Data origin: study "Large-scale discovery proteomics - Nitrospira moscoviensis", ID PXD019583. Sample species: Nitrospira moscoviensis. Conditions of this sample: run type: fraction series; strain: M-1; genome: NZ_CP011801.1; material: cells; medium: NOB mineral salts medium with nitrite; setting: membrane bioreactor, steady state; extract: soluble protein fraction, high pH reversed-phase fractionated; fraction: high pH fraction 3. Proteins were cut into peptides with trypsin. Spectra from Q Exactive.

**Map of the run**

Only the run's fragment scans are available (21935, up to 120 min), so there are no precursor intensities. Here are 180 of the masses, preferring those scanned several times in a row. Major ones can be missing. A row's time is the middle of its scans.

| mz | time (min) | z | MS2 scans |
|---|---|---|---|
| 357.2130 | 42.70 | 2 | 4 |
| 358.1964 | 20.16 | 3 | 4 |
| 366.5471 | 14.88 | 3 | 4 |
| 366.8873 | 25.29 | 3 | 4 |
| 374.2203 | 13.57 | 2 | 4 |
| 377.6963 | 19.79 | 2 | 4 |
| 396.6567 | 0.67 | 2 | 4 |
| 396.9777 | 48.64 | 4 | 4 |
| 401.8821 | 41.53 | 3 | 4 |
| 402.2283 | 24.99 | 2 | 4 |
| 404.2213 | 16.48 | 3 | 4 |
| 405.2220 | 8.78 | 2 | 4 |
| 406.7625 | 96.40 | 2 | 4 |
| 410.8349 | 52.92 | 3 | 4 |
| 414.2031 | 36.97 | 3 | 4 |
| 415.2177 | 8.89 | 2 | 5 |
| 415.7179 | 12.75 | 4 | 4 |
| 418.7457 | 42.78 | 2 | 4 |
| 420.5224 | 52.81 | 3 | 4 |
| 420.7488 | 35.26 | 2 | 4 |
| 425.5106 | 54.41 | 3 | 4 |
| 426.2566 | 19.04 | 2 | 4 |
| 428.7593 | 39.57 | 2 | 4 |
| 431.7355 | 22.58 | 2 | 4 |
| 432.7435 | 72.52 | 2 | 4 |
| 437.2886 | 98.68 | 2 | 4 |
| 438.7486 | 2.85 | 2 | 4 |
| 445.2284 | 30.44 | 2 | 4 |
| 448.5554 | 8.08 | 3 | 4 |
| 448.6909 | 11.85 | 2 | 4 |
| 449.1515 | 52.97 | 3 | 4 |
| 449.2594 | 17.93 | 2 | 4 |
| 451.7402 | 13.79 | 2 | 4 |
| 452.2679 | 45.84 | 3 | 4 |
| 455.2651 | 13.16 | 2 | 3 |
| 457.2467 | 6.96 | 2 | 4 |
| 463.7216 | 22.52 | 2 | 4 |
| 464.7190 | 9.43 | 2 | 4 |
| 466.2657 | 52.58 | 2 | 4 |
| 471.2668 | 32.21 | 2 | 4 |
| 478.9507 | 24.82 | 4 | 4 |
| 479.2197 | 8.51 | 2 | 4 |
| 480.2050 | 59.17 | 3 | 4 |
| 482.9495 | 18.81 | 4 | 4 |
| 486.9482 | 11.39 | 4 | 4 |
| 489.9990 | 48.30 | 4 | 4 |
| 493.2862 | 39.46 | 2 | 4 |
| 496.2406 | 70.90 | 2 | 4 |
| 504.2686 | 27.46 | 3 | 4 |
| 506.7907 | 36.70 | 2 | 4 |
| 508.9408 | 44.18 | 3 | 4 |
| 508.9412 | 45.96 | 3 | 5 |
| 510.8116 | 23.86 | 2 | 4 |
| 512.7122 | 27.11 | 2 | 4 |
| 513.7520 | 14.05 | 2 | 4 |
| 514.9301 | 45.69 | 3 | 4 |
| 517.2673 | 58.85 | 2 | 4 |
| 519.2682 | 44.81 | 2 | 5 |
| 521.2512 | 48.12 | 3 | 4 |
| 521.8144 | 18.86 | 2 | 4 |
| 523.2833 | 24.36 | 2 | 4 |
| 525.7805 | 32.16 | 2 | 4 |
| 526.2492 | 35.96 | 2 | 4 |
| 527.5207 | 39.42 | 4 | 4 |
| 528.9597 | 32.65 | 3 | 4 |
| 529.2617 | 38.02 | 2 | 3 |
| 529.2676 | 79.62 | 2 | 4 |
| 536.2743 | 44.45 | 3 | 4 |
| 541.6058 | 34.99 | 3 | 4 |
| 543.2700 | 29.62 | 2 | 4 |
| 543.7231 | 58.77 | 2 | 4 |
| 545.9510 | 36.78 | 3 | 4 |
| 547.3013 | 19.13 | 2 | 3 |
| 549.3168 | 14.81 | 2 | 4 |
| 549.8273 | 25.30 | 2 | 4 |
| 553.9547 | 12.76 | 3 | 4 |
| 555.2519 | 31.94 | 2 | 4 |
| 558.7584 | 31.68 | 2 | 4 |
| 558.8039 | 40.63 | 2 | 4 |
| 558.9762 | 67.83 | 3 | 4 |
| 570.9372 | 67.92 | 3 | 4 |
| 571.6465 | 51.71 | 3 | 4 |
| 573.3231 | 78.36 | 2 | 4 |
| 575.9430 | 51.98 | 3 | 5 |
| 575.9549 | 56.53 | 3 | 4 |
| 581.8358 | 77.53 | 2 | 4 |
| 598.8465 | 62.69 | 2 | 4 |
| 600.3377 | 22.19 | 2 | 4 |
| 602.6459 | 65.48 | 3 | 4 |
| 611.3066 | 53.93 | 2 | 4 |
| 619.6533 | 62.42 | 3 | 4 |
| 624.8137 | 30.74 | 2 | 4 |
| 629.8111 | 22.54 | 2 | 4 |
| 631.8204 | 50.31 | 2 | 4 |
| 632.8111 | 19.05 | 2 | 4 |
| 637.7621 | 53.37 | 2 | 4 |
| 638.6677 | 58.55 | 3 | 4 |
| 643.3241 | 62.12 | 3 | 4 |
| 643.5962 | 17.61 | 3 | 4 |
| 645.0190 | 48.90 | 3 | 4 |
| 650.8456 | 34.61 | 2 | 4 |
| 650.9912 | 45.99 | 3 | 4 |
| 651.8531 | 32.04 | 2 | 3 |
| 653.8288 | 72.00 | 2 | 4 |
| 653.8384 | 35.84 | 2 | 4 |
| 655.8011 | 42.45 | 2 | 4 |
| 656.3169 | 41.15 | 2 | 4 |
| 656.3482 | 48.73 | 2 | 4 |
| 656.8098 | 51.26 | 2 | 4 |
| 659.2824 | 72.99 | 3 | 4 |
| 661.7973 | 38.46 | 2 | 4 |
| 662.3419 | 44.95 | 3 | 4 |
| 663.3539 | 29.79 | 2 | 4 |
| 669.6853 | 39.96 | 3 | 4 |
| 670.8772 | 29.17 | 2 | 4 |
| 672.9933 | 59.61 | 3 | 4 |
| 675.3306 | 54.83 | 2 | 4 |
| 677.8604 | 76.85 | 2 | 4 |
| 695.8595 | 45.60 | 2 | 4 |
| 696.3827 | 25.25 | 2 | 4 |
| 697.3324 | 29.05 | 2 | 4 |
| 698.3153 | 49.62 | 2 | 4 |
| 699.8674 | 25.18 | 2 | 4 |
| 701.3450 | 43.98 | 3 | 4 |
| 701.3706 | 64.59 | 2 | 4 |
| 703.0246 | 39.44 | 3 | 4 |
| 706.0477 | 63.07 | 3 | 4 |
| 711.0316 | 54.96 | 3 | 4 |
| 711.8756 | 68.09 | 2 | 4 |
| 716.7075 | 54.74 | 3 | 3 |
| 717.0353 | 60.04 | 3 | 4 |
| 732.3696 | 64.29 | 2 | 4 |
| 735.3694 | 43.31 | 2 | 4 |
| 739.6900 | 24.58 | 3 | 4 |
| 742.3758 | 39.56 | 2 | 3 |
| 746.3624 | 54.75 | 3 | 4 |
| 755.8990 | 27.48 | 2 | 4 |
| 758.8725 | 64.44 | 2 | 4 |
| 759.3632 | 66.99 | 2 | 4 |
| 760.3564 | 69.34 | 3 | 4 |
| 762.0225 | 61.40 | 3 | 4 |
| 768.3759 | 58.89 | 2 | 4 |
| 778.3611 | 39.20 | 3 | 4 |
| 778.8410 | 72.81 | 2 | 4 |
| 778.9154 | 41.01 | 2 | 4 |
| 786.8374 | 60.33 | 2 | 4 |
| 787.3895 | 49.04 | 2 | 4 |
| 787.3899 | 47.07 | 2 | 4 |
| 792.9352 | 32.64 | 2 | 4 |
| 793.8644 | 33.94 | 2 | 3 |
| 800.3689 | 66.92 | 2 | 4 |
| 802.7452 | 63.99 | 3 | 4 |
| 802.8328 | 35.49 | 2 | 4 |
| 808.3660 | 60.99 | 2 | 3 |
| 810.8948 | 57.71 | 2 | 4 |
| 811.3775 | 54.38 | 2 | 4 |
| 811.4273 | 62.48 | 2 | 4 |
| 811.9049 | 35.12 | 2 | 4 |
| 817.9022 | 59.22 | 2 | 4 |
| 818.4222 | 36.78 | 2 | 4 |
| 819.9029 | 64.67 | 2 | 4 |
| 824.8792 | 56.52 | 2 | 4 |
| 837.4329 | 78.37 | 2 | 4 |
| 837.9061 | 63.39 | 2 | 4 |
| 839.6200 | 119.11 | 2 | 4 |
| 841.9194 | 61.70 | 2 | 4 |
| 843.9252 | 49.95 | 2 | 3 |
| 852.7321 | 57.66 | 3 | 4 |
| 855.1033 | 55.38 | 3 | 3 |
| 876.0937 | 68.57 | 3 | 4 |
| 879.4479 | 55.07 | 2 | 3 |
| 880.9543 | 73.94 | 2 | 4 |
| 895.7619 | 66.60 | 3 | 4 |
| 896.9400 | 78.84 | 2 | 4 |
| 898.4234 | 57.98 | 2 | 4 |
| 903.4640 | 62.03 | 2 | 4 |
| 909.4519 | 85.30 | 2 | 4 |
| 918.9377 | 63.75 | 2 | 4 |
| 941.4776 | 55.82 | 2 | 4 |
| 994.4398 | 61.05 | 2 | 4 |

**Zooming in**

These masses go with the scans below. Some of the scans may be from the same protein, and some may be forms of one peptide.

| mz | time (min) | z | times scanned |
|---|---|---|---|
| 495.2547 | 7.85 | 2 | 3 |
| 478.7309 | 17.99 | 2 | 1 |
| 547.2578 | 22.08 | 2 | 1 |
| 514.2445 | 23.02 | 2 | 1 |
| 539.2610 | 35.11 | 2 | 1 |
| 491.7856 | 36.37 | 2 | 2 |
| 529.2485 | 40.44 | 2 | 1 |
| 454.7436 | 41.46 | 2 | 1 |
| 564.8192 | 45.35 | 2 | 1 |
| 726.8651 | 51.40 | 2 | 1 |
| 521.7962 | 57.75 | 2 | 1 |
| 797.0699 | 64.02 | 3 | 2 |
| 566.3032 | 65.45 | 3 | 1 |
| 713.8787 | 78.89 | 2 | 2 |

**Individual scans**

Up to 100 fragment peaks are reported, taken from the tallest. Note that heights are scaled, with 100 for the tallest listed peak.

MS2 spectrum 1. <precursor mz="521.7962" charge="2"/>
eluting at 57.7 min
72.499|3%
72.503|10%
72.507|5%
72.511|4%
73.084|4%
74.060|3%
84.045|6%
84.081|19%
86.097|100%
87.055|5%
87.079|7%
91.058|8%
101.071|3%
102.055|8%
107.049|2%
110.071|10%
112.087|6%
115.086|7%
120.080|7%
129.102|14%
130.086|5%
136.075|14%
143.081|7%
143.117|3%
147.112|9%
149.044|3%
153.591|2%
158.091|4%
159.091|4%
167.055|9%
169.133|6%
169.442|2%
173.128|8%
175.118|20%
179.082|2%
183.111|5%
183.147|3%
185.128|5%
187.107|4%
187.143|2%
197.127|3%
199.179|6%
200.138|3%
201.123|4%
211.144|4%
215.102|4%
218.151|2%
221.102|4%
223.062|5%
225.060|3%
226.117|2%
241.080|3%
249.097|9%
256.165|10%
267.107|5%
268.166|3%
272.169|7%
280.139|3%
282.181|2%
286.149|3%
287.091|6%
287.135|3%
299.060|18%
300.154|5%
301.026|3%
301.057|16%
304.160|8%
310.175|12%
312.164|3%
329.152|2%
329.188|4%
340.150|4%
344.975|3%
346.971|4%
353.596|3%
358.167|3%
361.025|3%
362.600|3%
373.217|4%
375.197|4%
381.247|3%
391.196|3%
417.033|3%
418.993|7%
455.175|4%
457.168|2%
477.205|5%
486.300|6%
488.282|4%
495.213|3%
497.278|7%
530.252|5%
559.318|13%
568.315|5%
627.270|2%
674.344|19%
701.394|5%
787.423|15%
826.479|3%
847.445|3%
Peptide: AAILDALAER - 0.99
Protein: Malto-oligosyltrehalose synthase (NITMOv2_3876, A0A0K2GH20)
Fragment matches: 175.118: y1, 304.160: y2, 375.197: y3, 488.282: y4, 559.318: y5, 674.344: y6, 787.423: y7, 143.081: b2, 256.165: b3, 158.091: y1-NH3, 286.149: y2-H2O, 287.135: y2-NH3, 358.167: y3-NH3, 115.086: a2, 300.154: internal LDA, 84.045: Imm-E-H2O, 86.097: Imm-L/I, 102.055: Imm-E, 112.087: Imm-R-NH3

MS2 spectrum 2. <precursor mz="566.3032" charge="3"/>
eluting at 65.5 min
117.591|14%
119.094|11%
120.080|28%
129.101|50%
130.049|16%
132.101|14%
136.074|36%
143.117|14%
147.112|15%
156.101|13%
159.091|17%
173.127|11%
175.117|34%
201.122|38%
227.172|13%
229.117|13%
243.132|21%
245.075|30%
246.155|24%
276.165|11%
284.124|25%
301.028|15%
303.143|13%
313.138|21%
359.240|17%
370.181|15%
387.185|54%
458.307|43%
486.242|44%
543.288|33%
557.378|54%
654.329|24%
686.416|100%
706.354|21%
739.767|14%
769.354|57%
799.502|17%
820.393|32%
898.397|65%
Peptide: NRGASPADEIEVVLAR - 0.99
Protein: Uncharacterized protein (NITMOv2_2380, A0A0K2GCV9)
Fragment matches: 175.117: y1, 246.155: y2, 359.240: y3, 458.307: y4, 557.378: y5, 686.416: y6, 799.502: y7, 486.242: b5, 654.329: b7, 769.354: b8, 898.397: b9, 201.122: internal EV-CO, 229.117: internal EV, 243.132: internal EI, 245.075: internal DE, 284.124: internal PAD

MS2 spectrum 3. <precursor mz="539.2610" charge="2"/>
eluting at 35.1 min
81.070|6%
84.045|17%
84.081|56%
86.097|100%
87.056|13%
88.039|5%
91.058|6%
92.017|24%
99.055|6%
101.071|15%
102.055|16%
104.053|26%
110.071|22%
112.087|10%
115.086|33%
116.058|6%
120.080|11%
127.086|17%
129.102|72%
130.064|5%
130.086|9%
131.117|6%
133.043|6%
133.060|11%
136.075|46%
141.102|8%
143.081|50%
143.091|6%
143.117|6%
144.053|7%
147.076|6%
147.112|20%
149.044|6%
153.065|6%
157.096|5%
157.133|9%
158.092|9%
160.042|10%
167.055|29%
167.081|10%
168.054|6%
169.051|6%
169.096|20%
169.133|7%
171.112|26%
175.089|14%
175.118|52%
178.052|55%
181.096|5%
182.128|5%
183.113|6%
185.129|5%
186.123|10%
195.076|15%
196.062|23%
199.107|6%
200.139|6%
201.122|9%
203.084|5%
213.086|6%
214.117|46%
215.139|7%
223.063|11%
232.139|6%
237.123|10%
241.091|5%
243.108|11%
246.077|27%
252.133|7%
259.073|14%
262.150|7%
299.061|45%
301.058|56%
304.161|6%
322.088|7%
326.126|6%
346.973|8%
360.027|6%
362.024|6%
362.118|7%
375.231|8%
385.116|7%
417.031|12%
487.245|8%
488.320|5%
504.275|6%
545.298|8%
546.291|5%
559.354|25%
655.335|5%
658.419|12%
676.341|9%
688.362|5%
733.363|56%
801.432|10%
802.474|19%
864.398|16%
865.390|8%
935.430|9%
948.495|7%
Peptide: AAAMGMQLER - 0.99
Protein: Ferrochelatase (hemH, A0A0K2GAC0)
Fragment matches: 175.118: y1, 304.161: y2, 545.298: y4, 676.341: y5, 733.363: y6, 864.398: y7, 935.430: y8, 143.081: b2, 214.117: b3, 158.092: y1-NH3, 115.086: a2, 186.123: a3, 84.045: Imm-E-H2O, 86.097: Imm-L/I, 101.071: Imm-Q, 102.055: Imm-E, 104.053: Imm-M, 112.087: Imm-R-NH3

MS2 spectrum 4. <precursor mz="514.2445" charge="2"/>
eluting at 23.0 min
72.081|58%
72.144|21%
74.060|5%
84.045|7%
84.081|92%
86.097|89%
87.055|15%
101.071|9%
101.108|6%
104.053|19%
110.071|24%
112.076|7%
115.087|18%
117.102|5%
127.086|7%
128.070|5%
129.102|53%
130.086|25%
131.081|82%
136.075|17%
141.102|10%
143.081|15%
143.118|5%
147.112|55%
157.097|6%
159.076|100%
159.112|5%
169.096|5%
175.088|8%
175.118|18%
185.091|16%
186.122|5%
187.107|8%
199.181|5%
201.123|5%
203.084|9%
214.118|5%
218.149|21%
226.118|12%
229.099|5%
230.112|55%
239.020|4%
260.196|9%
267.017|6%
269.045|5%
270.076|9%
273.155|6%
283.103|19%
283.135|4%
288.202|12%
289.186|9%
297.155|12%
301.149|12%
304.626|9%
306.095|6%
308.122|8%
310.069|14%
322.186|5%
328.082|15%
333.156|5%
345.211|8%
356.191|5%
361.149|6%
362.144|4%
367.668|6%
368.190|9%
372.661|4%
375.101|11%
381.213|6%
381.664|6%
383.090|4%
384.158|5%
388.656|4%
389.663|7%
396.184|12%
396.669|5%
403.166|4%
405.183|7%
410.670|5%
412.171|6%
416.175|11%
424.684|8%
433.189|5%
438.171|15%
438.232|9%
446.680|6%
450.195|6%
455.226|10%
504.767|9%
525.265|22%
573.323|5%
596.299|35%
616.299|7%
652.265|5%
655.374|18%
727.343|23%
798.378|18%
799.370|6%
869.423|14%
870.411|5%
Peptide: SAAAMASGYAK - 0.99
Protein: Cobyrinate a,c-diamide synthase (cbiA, A0A0K2GBA6)
Fragment matches: 147.112: y1, 218.149: y2, 381.213: y3, 438.232: y4, 525.265: y5, 596.299: y6, 727.343: y7, 798.378: y8, 869.423: y9, 159.076: b2, 230.112: b3, 301.149: b4, 129.102: y1-H2O, 130.086: y1-NH3, 201.123: y2-NH3, 131.081: a2, 273.155: a4, 214.118: internal AAA, 308.122: internal SGY, 84.081: Imm-K-NH3, 101.108: Imm-K, 104.053: Imm-M, 136.075: Imm-Y

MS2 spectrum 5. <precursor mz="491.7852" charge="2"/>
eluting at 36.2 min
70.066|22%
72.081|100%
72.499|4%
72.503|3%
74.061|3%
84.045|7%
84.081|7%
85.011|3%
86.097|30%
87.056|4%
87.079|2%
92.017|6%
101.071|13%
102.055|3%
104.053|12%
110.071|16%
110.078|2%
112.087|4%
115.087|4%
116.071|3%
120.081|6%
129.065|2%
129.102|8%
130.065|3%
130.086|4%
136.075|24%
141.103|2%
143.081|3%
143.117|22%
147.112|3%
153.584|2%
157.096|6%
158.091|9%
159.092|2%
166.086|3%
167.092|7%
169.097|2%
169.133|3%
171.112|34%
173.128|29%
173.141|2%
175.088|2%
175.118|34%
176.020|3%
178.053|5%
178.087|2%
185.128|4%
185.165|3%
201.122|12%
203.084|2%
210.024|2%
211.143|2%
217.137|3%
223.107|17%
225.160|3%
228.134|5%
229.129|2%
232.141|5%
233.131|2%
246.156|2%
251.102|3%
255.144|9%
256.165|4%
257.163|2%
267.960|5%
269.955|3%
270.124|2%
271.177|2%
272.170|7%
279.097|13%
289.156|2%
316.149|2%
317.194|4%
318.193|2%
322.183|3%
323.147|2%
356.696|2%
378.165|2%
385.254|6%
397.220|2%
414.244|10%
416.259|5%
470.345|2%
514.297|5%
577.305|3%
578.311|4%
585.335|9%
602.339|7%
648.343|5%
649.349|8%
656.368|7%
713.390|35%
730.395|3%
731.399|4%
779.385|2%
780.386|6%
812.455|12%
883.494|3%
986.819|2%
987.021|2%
Peptide: VAVGAAELPR - 0.99
Protein: Endoribonuclease L-PSP/chorismate mutase-like domain-containing protein (NITMOv2_2482, A0A0K2GD66)
Fragment matches: 175.118: y1, 272.170: y2, 385.254: y3, 514.297: y4, 585.335: y5, 656.368: y6, 713.390: y7, 812.455: y8, 883.494: y9, 171.112: b2, 158.091: y1-NH3, 255.144: y2-NH3, 143.117: a2, 101.071: internal GA-CO, 115.087: internal AA-CO, 129.065: internal GA, 129.102: internal VG-CO, 143.081: internal AA, 157.096: internal VG, 211.143: internal LP, 228.134: internal AVG, 70.066: Imm-P, 72.081: Imm-V, 84.045: Imm-E-H2O, 86.097: Imm-L/I, 102.055: Imm-E, 112.087: Imm-R-NH3

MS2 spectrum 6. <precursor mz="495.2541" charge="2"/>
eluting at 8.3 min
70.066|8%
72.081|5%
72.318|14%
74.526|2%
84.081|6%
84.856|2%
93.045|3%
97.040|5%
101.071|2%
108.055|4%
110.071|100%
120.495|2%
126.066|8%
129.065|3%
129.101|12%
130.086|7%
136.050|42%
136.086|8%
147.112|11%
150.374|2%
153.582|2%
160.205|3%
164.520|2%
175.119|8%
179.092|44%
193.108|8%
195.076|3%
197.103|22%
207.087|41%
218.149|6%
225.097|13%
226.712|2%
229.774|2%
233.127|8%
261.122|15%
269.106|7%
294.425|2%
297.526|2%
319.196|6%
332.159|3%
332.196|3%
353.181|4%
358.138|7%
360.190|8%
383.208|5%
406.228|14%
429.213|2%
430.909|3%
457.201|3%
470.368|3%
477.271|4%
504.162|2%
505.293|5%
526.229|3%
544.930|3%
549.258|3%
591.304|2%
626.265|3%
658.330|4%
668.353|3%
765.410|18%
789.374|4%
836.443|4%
Peptide: none found

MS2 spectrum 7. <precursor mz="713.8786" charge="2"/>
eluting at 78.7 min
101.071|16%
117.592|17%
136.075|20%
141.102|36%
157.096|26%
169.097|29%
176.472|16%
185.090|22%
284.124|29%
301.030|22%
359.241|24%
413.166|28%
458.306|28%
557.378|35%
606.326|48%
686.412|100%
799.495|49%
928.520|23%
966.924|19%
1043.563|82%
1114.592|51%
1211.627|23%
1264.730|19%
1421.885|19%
Against scan 2, this peptide measures about 270.15 Da lighter. Recurring here: scan 2's y3, y4, y5, y6 and y7.
Peptide: GASPADEIEVVLAR - 0.99
Protein: Uncharacterized protein (NITMOv2_2380, A0A0K2GCV9)
Fragment matches: 359.241: y3, 458.306: y4, 557.378: y5, 686.412: y6, 799.495: y7, 928.520: y8, 1043.563: y9, 1114.592: y10, 1211.627: y11, 606.326: y11 2+, 101.071: a2, 141.102: internal PA-CO, 157.096: internal SP-CO, 169.097: internal PA, 185.090: internal SP, 284.124: internal PAD

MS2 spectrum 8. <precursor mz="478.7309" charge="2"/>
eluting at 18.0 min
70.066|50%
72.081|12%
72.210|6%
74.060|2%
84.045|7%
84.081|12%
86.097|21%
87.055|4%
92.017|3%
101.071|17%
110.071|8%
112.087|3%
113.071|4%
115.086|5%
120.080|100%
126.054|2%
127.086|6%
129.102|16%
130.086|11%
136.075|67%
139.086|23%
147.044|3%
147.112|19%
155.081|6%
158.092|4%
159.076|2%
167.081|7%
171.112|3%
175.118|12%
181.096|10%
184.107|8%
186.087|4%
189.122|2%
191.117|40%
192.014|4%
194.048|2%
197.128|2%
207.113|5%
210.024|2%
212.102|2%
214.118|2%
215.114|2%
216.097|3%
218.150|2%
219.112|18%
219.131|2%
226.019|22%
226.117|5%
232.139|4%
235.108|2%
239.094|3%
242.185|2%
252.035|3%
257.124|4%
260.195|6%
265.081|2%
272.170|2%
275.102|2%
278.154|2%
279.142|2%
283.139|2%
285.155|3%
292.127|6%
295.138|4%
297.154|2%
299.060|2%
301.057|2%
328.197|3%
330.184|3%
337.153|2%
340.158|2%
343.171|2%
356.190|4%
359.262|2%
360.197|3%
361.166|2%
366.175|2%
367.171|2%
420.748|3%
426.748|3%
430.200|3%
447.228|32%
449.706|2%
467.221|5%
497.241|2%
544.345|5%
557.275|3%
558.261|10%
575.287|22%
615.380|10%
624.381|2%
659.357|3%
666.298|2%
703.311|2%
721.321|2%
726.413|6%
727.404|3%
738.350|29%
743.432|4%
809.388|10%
Peptide: FAYQSQGR - 0.99
Protein: Ferrochelatase (hemH, A0A0K2GAC0)
Fragment matches: 175.118: y1, 232.139: y2, 360.197: y3, 447.228: y4, 575.287: y5, 738.350: y6, 809.388: y7, 219.112: b2, 158.092: y1-NH3, 215.114: y2-NH3, 343.171: y3-NH3, 430.200: y4-NH3, 557.275: y5-H2O, 558.261: y5-NH3, 279.142: y5-H2O 2+, 721.321: y6-NH3, 361.166: y6-NH3 2+, 191.117: a2, 186.087: internal QG, 207.113: internal AY-CO, 216.097: internal QS, 235.108: internal AY, 292.127: internal YQ, 84.045: Imm-Q-NH3, 101.071: Imm-Q, 112.087: Imm-R-NH3, 120.080: Imm-F, 136.075: Imm-Y

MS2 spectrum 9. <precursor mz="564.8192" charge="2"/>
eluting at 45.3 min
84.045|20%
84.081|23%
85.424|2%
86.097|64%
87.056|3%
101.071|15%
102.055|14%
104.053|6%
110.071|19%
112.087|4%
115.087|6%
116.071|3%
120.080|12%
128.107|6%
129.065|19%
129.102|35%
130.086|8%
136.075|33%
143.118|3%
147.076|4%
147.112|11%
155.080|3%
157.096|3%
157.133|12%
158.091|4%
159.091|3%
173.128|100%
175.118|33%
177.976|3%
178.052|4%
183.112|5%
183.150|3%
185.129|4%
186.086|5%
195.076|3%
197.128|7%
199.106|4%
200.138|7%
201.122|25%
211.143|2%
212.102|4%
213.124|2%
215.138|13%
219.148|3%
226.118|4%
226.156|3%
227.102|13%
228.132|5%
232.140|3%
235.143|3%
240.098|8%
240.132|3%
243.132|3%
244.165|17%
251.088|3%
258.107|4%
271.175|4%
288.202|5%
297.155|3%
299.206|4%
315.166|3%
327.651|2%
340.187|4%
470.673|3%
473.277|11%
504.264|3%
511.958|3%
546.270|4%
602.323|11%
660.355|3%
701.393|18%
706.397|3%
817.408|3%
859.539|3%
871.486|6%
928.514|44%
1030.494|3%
Peptide: TVGGLVEANIR - 0.99
Protein: Malto-oligosyltrehalose synthase (NITMOv2_3876, A0A0K2GH20)
Fragment matches: 175.118: y1, 288.202: y2, 473.277: y4, 602.323: y5, 701.393: y6, 871.486: y8, 928.514: y9, 201.122: b2, 315.166: b4, 158.091: y1-NH3, 271.175: y2-NH3, 183.112: b2-H2O, 240.132: b3-H2O, 297.155: b4-H2O, 173.128: a2, 129.102: internal VG-CO, 157.096: internal VG, 186.086: internal AN, 200.138: internal NI-CO, 228.132: internal NI, 84.045: Imm-E-H2O, 86.097: Imm-L/I, 87.056: Imm-N, 102.055: Imm-E, 112.087: Imm-R-NH3

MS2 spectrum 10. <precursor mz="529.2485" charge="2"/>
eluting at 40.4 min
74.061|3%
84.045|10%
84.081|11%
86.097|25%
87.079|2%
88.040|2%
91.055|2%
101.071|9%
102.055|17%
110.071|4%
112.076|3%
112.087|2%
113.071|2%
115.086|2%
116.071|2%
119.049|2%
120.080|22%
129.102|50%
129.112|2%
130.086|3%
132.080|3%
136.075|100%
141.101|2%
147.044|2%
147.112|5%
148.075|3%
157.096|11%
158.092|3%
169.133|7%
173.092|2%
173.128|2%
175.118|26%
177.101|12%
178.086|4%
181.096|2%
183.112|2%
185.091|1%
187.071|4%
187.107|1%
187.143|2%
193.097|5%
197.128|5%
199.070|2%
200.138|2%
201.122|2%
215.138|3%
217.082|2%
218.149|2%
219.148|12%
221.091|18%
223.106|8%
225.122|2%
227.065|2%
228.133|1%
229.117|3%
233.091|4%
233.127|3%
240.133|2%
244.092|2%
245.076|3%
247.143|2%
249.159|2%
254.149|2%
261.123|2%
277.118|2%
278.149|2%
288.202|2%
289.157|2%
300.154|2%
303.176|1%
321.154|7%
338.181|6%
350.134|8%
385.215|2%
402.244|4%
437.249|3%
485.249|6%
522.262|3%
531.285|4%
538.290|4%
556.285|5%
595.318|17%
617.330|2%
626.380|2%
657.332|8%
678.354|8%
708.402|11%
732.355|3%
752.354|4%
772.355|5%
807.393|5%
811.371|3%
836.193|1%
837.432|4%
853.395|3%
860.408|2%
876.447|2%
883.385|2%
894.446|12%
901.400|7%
Peptide: GVEDTAFYR - 0.99
Protein: Malto-oligosyltrehalose synthase (NITMOv2_3876, A0A0K2GH20)
Fragment matches: 175.118: y1, 338.181: y2, 485.249: y3, 556.285: y4, 657.332: y5, 772.355: y6, 901.400: y7, 157.096: b2, 883.385: b8, 158.092: y1-NH3, 321.154: y2-NH3, 129.102: a2, 173.092: internal TA, 199.070: internal DT-H2O, 201.122: internal VE-CO, 217.082: internal DT, 227.065: internal ED-H2O, 229.117: internal VE, 245.076: internal ED, 74.061: Imm-T, 84.045: Imm-E-H2O, 88.040: Imm-D, 102.055: Imm-E, 112.087: Imm-R-NH3, 120.080: Imm-F, 129.112: Imm-R, 136.075: Imm-Y
Likely co-fragmented peptide: YGELGTVYR (2+), giving 221.091: b2, 350.134: b3, 437.249: y3, 595.318: y5, 708.402: y6

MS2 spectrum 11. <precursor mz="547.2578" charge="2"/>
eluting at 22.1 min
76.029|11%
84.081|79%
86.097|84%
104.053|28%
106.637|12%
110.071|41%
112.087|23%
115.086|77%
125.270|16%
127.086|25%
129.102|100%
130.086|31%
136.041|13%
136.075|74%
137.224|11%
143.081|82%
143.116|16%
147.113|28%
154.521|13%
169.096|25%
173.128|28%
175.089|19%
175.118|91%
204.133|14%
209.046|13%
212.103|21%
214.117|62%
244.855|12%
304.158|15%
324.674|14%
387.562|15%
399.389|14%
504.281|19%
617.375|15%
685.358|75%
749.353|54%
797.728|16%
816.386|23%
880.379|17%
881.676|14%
Compared with scan 3, this peptide measures about 15.99 Da heavier. Recurring here: scan 3's b2, b3, y1 and y2. Moved by the same mass: scan 3's y6 to 749.353.
Peptide: AAAMGM[Oxidation]QLER - 0.98
Protein: Ferrochelatase (hemH, A0A0K2GAC0)
Fragment matches: 175.118: y1, 304.158: y2, 749.353: y6, 143.081: b2, 214.117: b3, 685.358: y6-CH4SO, 115.086: a2, 86.097: Imm-L/I, 104.053: Imm-M, 112.087: Imm-R-NH3

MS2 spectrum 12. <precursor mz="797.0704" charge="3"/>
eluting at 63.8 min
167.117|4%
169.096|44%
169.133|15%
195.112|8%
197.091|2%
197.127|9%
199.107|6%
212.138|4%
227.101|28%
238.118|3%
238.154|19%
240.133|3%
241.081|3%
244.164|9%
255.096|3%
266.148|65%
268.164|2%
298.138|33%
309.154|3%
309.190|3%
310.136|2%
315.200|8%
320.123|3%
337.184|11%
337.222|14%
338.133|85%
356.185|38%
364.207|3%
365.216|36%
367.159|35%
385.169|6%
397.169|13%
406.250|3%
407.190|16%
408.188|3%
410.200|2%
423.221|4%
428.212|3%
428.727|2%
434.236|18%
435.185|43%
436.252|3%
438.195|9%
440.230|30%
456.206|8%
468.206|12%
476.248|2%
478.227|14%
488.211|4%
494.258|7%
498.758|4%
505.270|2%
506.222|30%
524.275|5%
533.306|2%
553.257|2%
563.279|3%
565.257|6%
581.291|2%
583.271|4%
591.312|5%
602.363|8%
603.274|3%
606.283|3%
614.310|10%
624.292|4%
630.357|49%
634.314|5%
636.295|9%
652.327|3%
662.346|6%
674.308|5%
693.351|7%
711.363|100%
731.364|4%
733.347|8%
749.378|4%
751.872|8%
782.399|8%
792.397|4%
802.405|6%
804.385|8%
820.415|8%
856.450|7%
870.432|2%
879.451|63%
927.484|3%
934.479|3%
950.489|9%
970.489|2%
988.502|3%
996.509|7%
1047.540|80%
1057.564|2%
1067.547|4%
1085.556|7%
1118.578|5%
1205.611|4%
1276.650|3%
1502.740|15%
Peptide: no reliable match

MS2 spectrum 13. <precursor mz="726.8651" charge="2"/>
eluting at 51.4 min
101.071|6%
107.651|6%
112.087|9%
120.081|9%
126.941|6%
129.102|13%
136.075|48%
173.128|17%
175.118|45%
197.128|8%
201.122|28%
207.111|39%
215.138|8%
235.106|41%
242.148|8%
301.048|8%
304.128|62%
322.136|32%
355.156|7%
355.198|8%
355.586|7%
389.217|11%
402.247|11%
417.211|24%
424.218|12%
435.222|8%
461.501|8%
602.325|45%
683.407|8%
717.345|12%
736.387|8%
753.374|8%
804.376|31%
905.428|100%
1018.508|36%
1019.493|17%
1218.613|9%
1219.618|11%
Peptide: AYSLITSDAEQVR - 0.99
Protein: FAD-binding FR-type domain-containing protein (NITMOv2_1592, A0A0K2GAL9)
Fragment matches: 175.118: y1, 402.247: y3, 602.325: y5, 717.345: y6, 804.376: y7, 905.428: y8, 1018.508: y9, 1218.613: y11, 235.106: b2, 322.136: b3, 435.222: b4, 736.387: b7, 304.128: b3-H2O, 417.211: b4-H2O, 207.111: a2, 173.128: internal SL-CO, 197.128: internal IT-H2O, 201.122: internal SL, 215.138: internal IT, 101.071: Imm-Q, 112.087: Imm-R-NH3, 136.075: Imm-Y, 1219.618: y11 M+1

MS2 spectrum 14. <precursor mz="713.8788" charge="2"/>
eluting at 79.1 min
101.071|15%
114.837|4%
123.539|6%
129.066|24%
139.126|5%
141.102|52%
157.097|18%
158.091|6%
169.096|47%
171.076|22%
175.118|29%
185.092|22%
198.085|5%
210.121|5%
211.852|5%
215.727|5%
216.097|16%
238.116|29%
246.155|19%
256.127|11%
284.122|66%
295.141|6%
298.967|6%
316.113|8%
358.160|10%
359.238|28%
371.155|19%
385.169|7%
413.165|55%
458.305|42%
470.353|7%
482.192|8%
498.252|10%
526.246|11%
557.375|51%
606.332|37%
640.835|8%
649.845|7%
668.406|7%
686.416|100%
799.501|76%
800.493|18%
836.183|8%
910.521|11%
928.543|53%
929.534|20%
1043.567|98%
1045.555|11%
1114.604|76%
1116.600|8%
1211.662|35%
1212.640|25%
The same precursor as scan 7 and at about the same time. The peaks in common include that scan's y3, y4, y5, y6, y7, y9, y10 and y11 2+.
Peptide: GASPADEIEVVLAR - 0.99
Protein: Uncharacterized protein (NITMOv2_2380, A0A0K2GCV9)
Fragment matches: 175.118: y1, 246.155: y2, 359.238: y3, 458.305: y4, 557.375: y5, 686.416: y6, 799.501: y7, 928.543: y8, 1043.567: y9, 1114.604: y10, 1211.662: y11, 606.332: y11 2+, 649.845: y12 2+, 129.066: b2, 216.097: b3, 158.091: y1-NH3, 668.406: y6-H2O, 910.521: y8-H2O, 640.835: y12-H2O 2+, 198.085: b3-H2O, 295.141: b4-H2O, 101.071: a2, 141.102: internal PA-CO, 157.097: internal SP-CO, 169.096: internal PA, 185.092: internal SP, 238.116: internal ASP-H2O, 256.127: internal ASP, 284.122: internal PAD, 316.113: internal ADE, 358.160: internal DEI, 371.155: internal SPAD, 413.165: internal PADE, 526.246: internal PADEI

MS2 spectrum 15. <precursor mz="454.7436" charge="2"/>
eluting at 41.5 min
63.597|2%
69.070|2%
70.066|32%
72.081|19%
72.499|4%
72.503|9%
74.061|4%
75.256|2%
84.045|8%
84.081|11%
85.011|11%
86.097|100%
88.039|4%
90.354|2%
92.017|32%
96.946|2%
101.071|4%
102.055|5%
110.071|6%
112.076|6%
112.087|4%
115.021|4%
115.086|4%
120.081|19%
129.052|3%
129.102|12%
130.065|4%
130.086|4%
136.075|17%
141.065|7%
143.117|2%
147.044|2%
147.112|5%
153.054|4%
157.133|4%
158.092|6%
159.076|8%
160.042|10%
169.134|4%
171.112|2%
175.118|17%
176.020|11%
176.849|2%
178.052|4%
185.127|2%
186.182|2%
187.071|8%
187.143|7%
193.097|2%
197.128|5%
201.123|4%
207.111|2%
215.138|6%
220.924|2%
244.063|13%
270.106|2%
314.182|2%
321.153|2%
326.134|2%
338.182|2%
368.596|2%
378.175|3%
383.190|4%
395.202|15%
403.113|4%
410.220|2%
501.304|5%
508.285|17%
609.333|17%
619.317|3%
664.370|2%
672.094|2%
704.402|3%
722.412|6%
Peptide: ADLTLGYR - 0.99
Protein: Cobyrinate a,c-diamide synthase (cbiA, A0A0K2GBA6)
Fragment matches: 175.118: y1, 338.182: y2, 395.202: y3, 508.285: y4, 609.333: y5, 722.412: y6, 187.071: b2, 158.092: y1-NH3, 321.153: y2-NH3, 378.175: y3-NH3, 704.402: y6-H2O, 410.220: y7-H2O 2+, 383.190: b4-H2O, 159.076: a2, 74.061: Imm-T, 86.097: Imm-L/I, 88.039: Imm-D, 112.087: Imm-R-NH3, 136.075: Imm-Y

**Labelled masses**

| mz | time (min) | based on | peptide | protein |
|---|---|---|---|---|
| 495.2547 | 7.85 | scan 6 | not assigned | - |
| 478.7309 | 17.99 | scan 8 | FAYQSQGR | hemH |
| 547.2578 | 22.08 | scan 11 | AAAMGM[Oxidation]QLER | hemH |
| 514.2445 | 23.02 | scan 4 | SAAAMASGYAK | cbiA |
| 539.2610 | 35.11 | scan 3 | AAAMGMQLER | hemH |
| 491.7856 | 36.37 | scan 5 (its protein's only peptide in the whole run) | VAVGAAELPR | Endoribonuclease L-PSP/chorismate mutase-like domain-containing protein (A0A0K2GD66) (rests on one peptide) |
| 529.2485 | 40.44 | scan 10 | GVEDTAFYR | Malto-oligosyltrehalose synthase (A0A0K2GH20) |
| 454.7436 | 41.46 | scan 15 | ADLTLGYR | cbiA |
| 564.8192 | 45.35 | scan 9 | TVGGLVEANIR | Malto-oligosyltrehalose synthase (A0A0K2GH20) |
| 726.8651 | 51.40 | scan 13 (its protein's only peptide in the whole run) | AYSLITSDAEQVR | FAD-binding FR-type domain-containing protein (A0A0K2GAL9) (rests on one peptide) |
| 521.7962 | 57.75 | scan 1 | AAILDALAER | Malto-oligosyltrehalose synthase (A0A0K2GH20) |
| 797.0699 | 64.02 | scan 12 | not assigned | - |
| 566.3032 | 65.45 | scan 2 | NRGASPADEIEVVLAR | Uncharacterized protein (A0A0K2GCV9) |
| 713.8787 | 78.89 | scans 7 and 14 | GASPADEIEVVLAR | Uncharacterized protein (A0A0K2GCV9) |

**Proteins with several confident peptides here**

- Scans 1, 9 and 10: 3 peptides of Malto-oligosyltrehalose synthase (NITMOv2_3876, A0A0K2GH20). These scans cover residues 252-262, 566-574 and 803-812 of its 964 residues.
- Scans 2, 7 and 14: 2 peptides of Uncharacterized protein (NITMOv2_2380, A0A0K2GCV9). These scans cover residues 63-78 of its 89 residues.
- Scans 3, 8 and 11: 2 peptides of Ferrochelatase (hemH, A0A0K2GAC0). These scans cover residues 218-225 and 276-285 of its 314 residues.
- Scans 4 and 15: 2 peptides of Cobyrinate a,c-diamide synthase (cbiA, A0A0K2GBA6). These scans cover residues 129-139 and 367-374 of its 468 residues.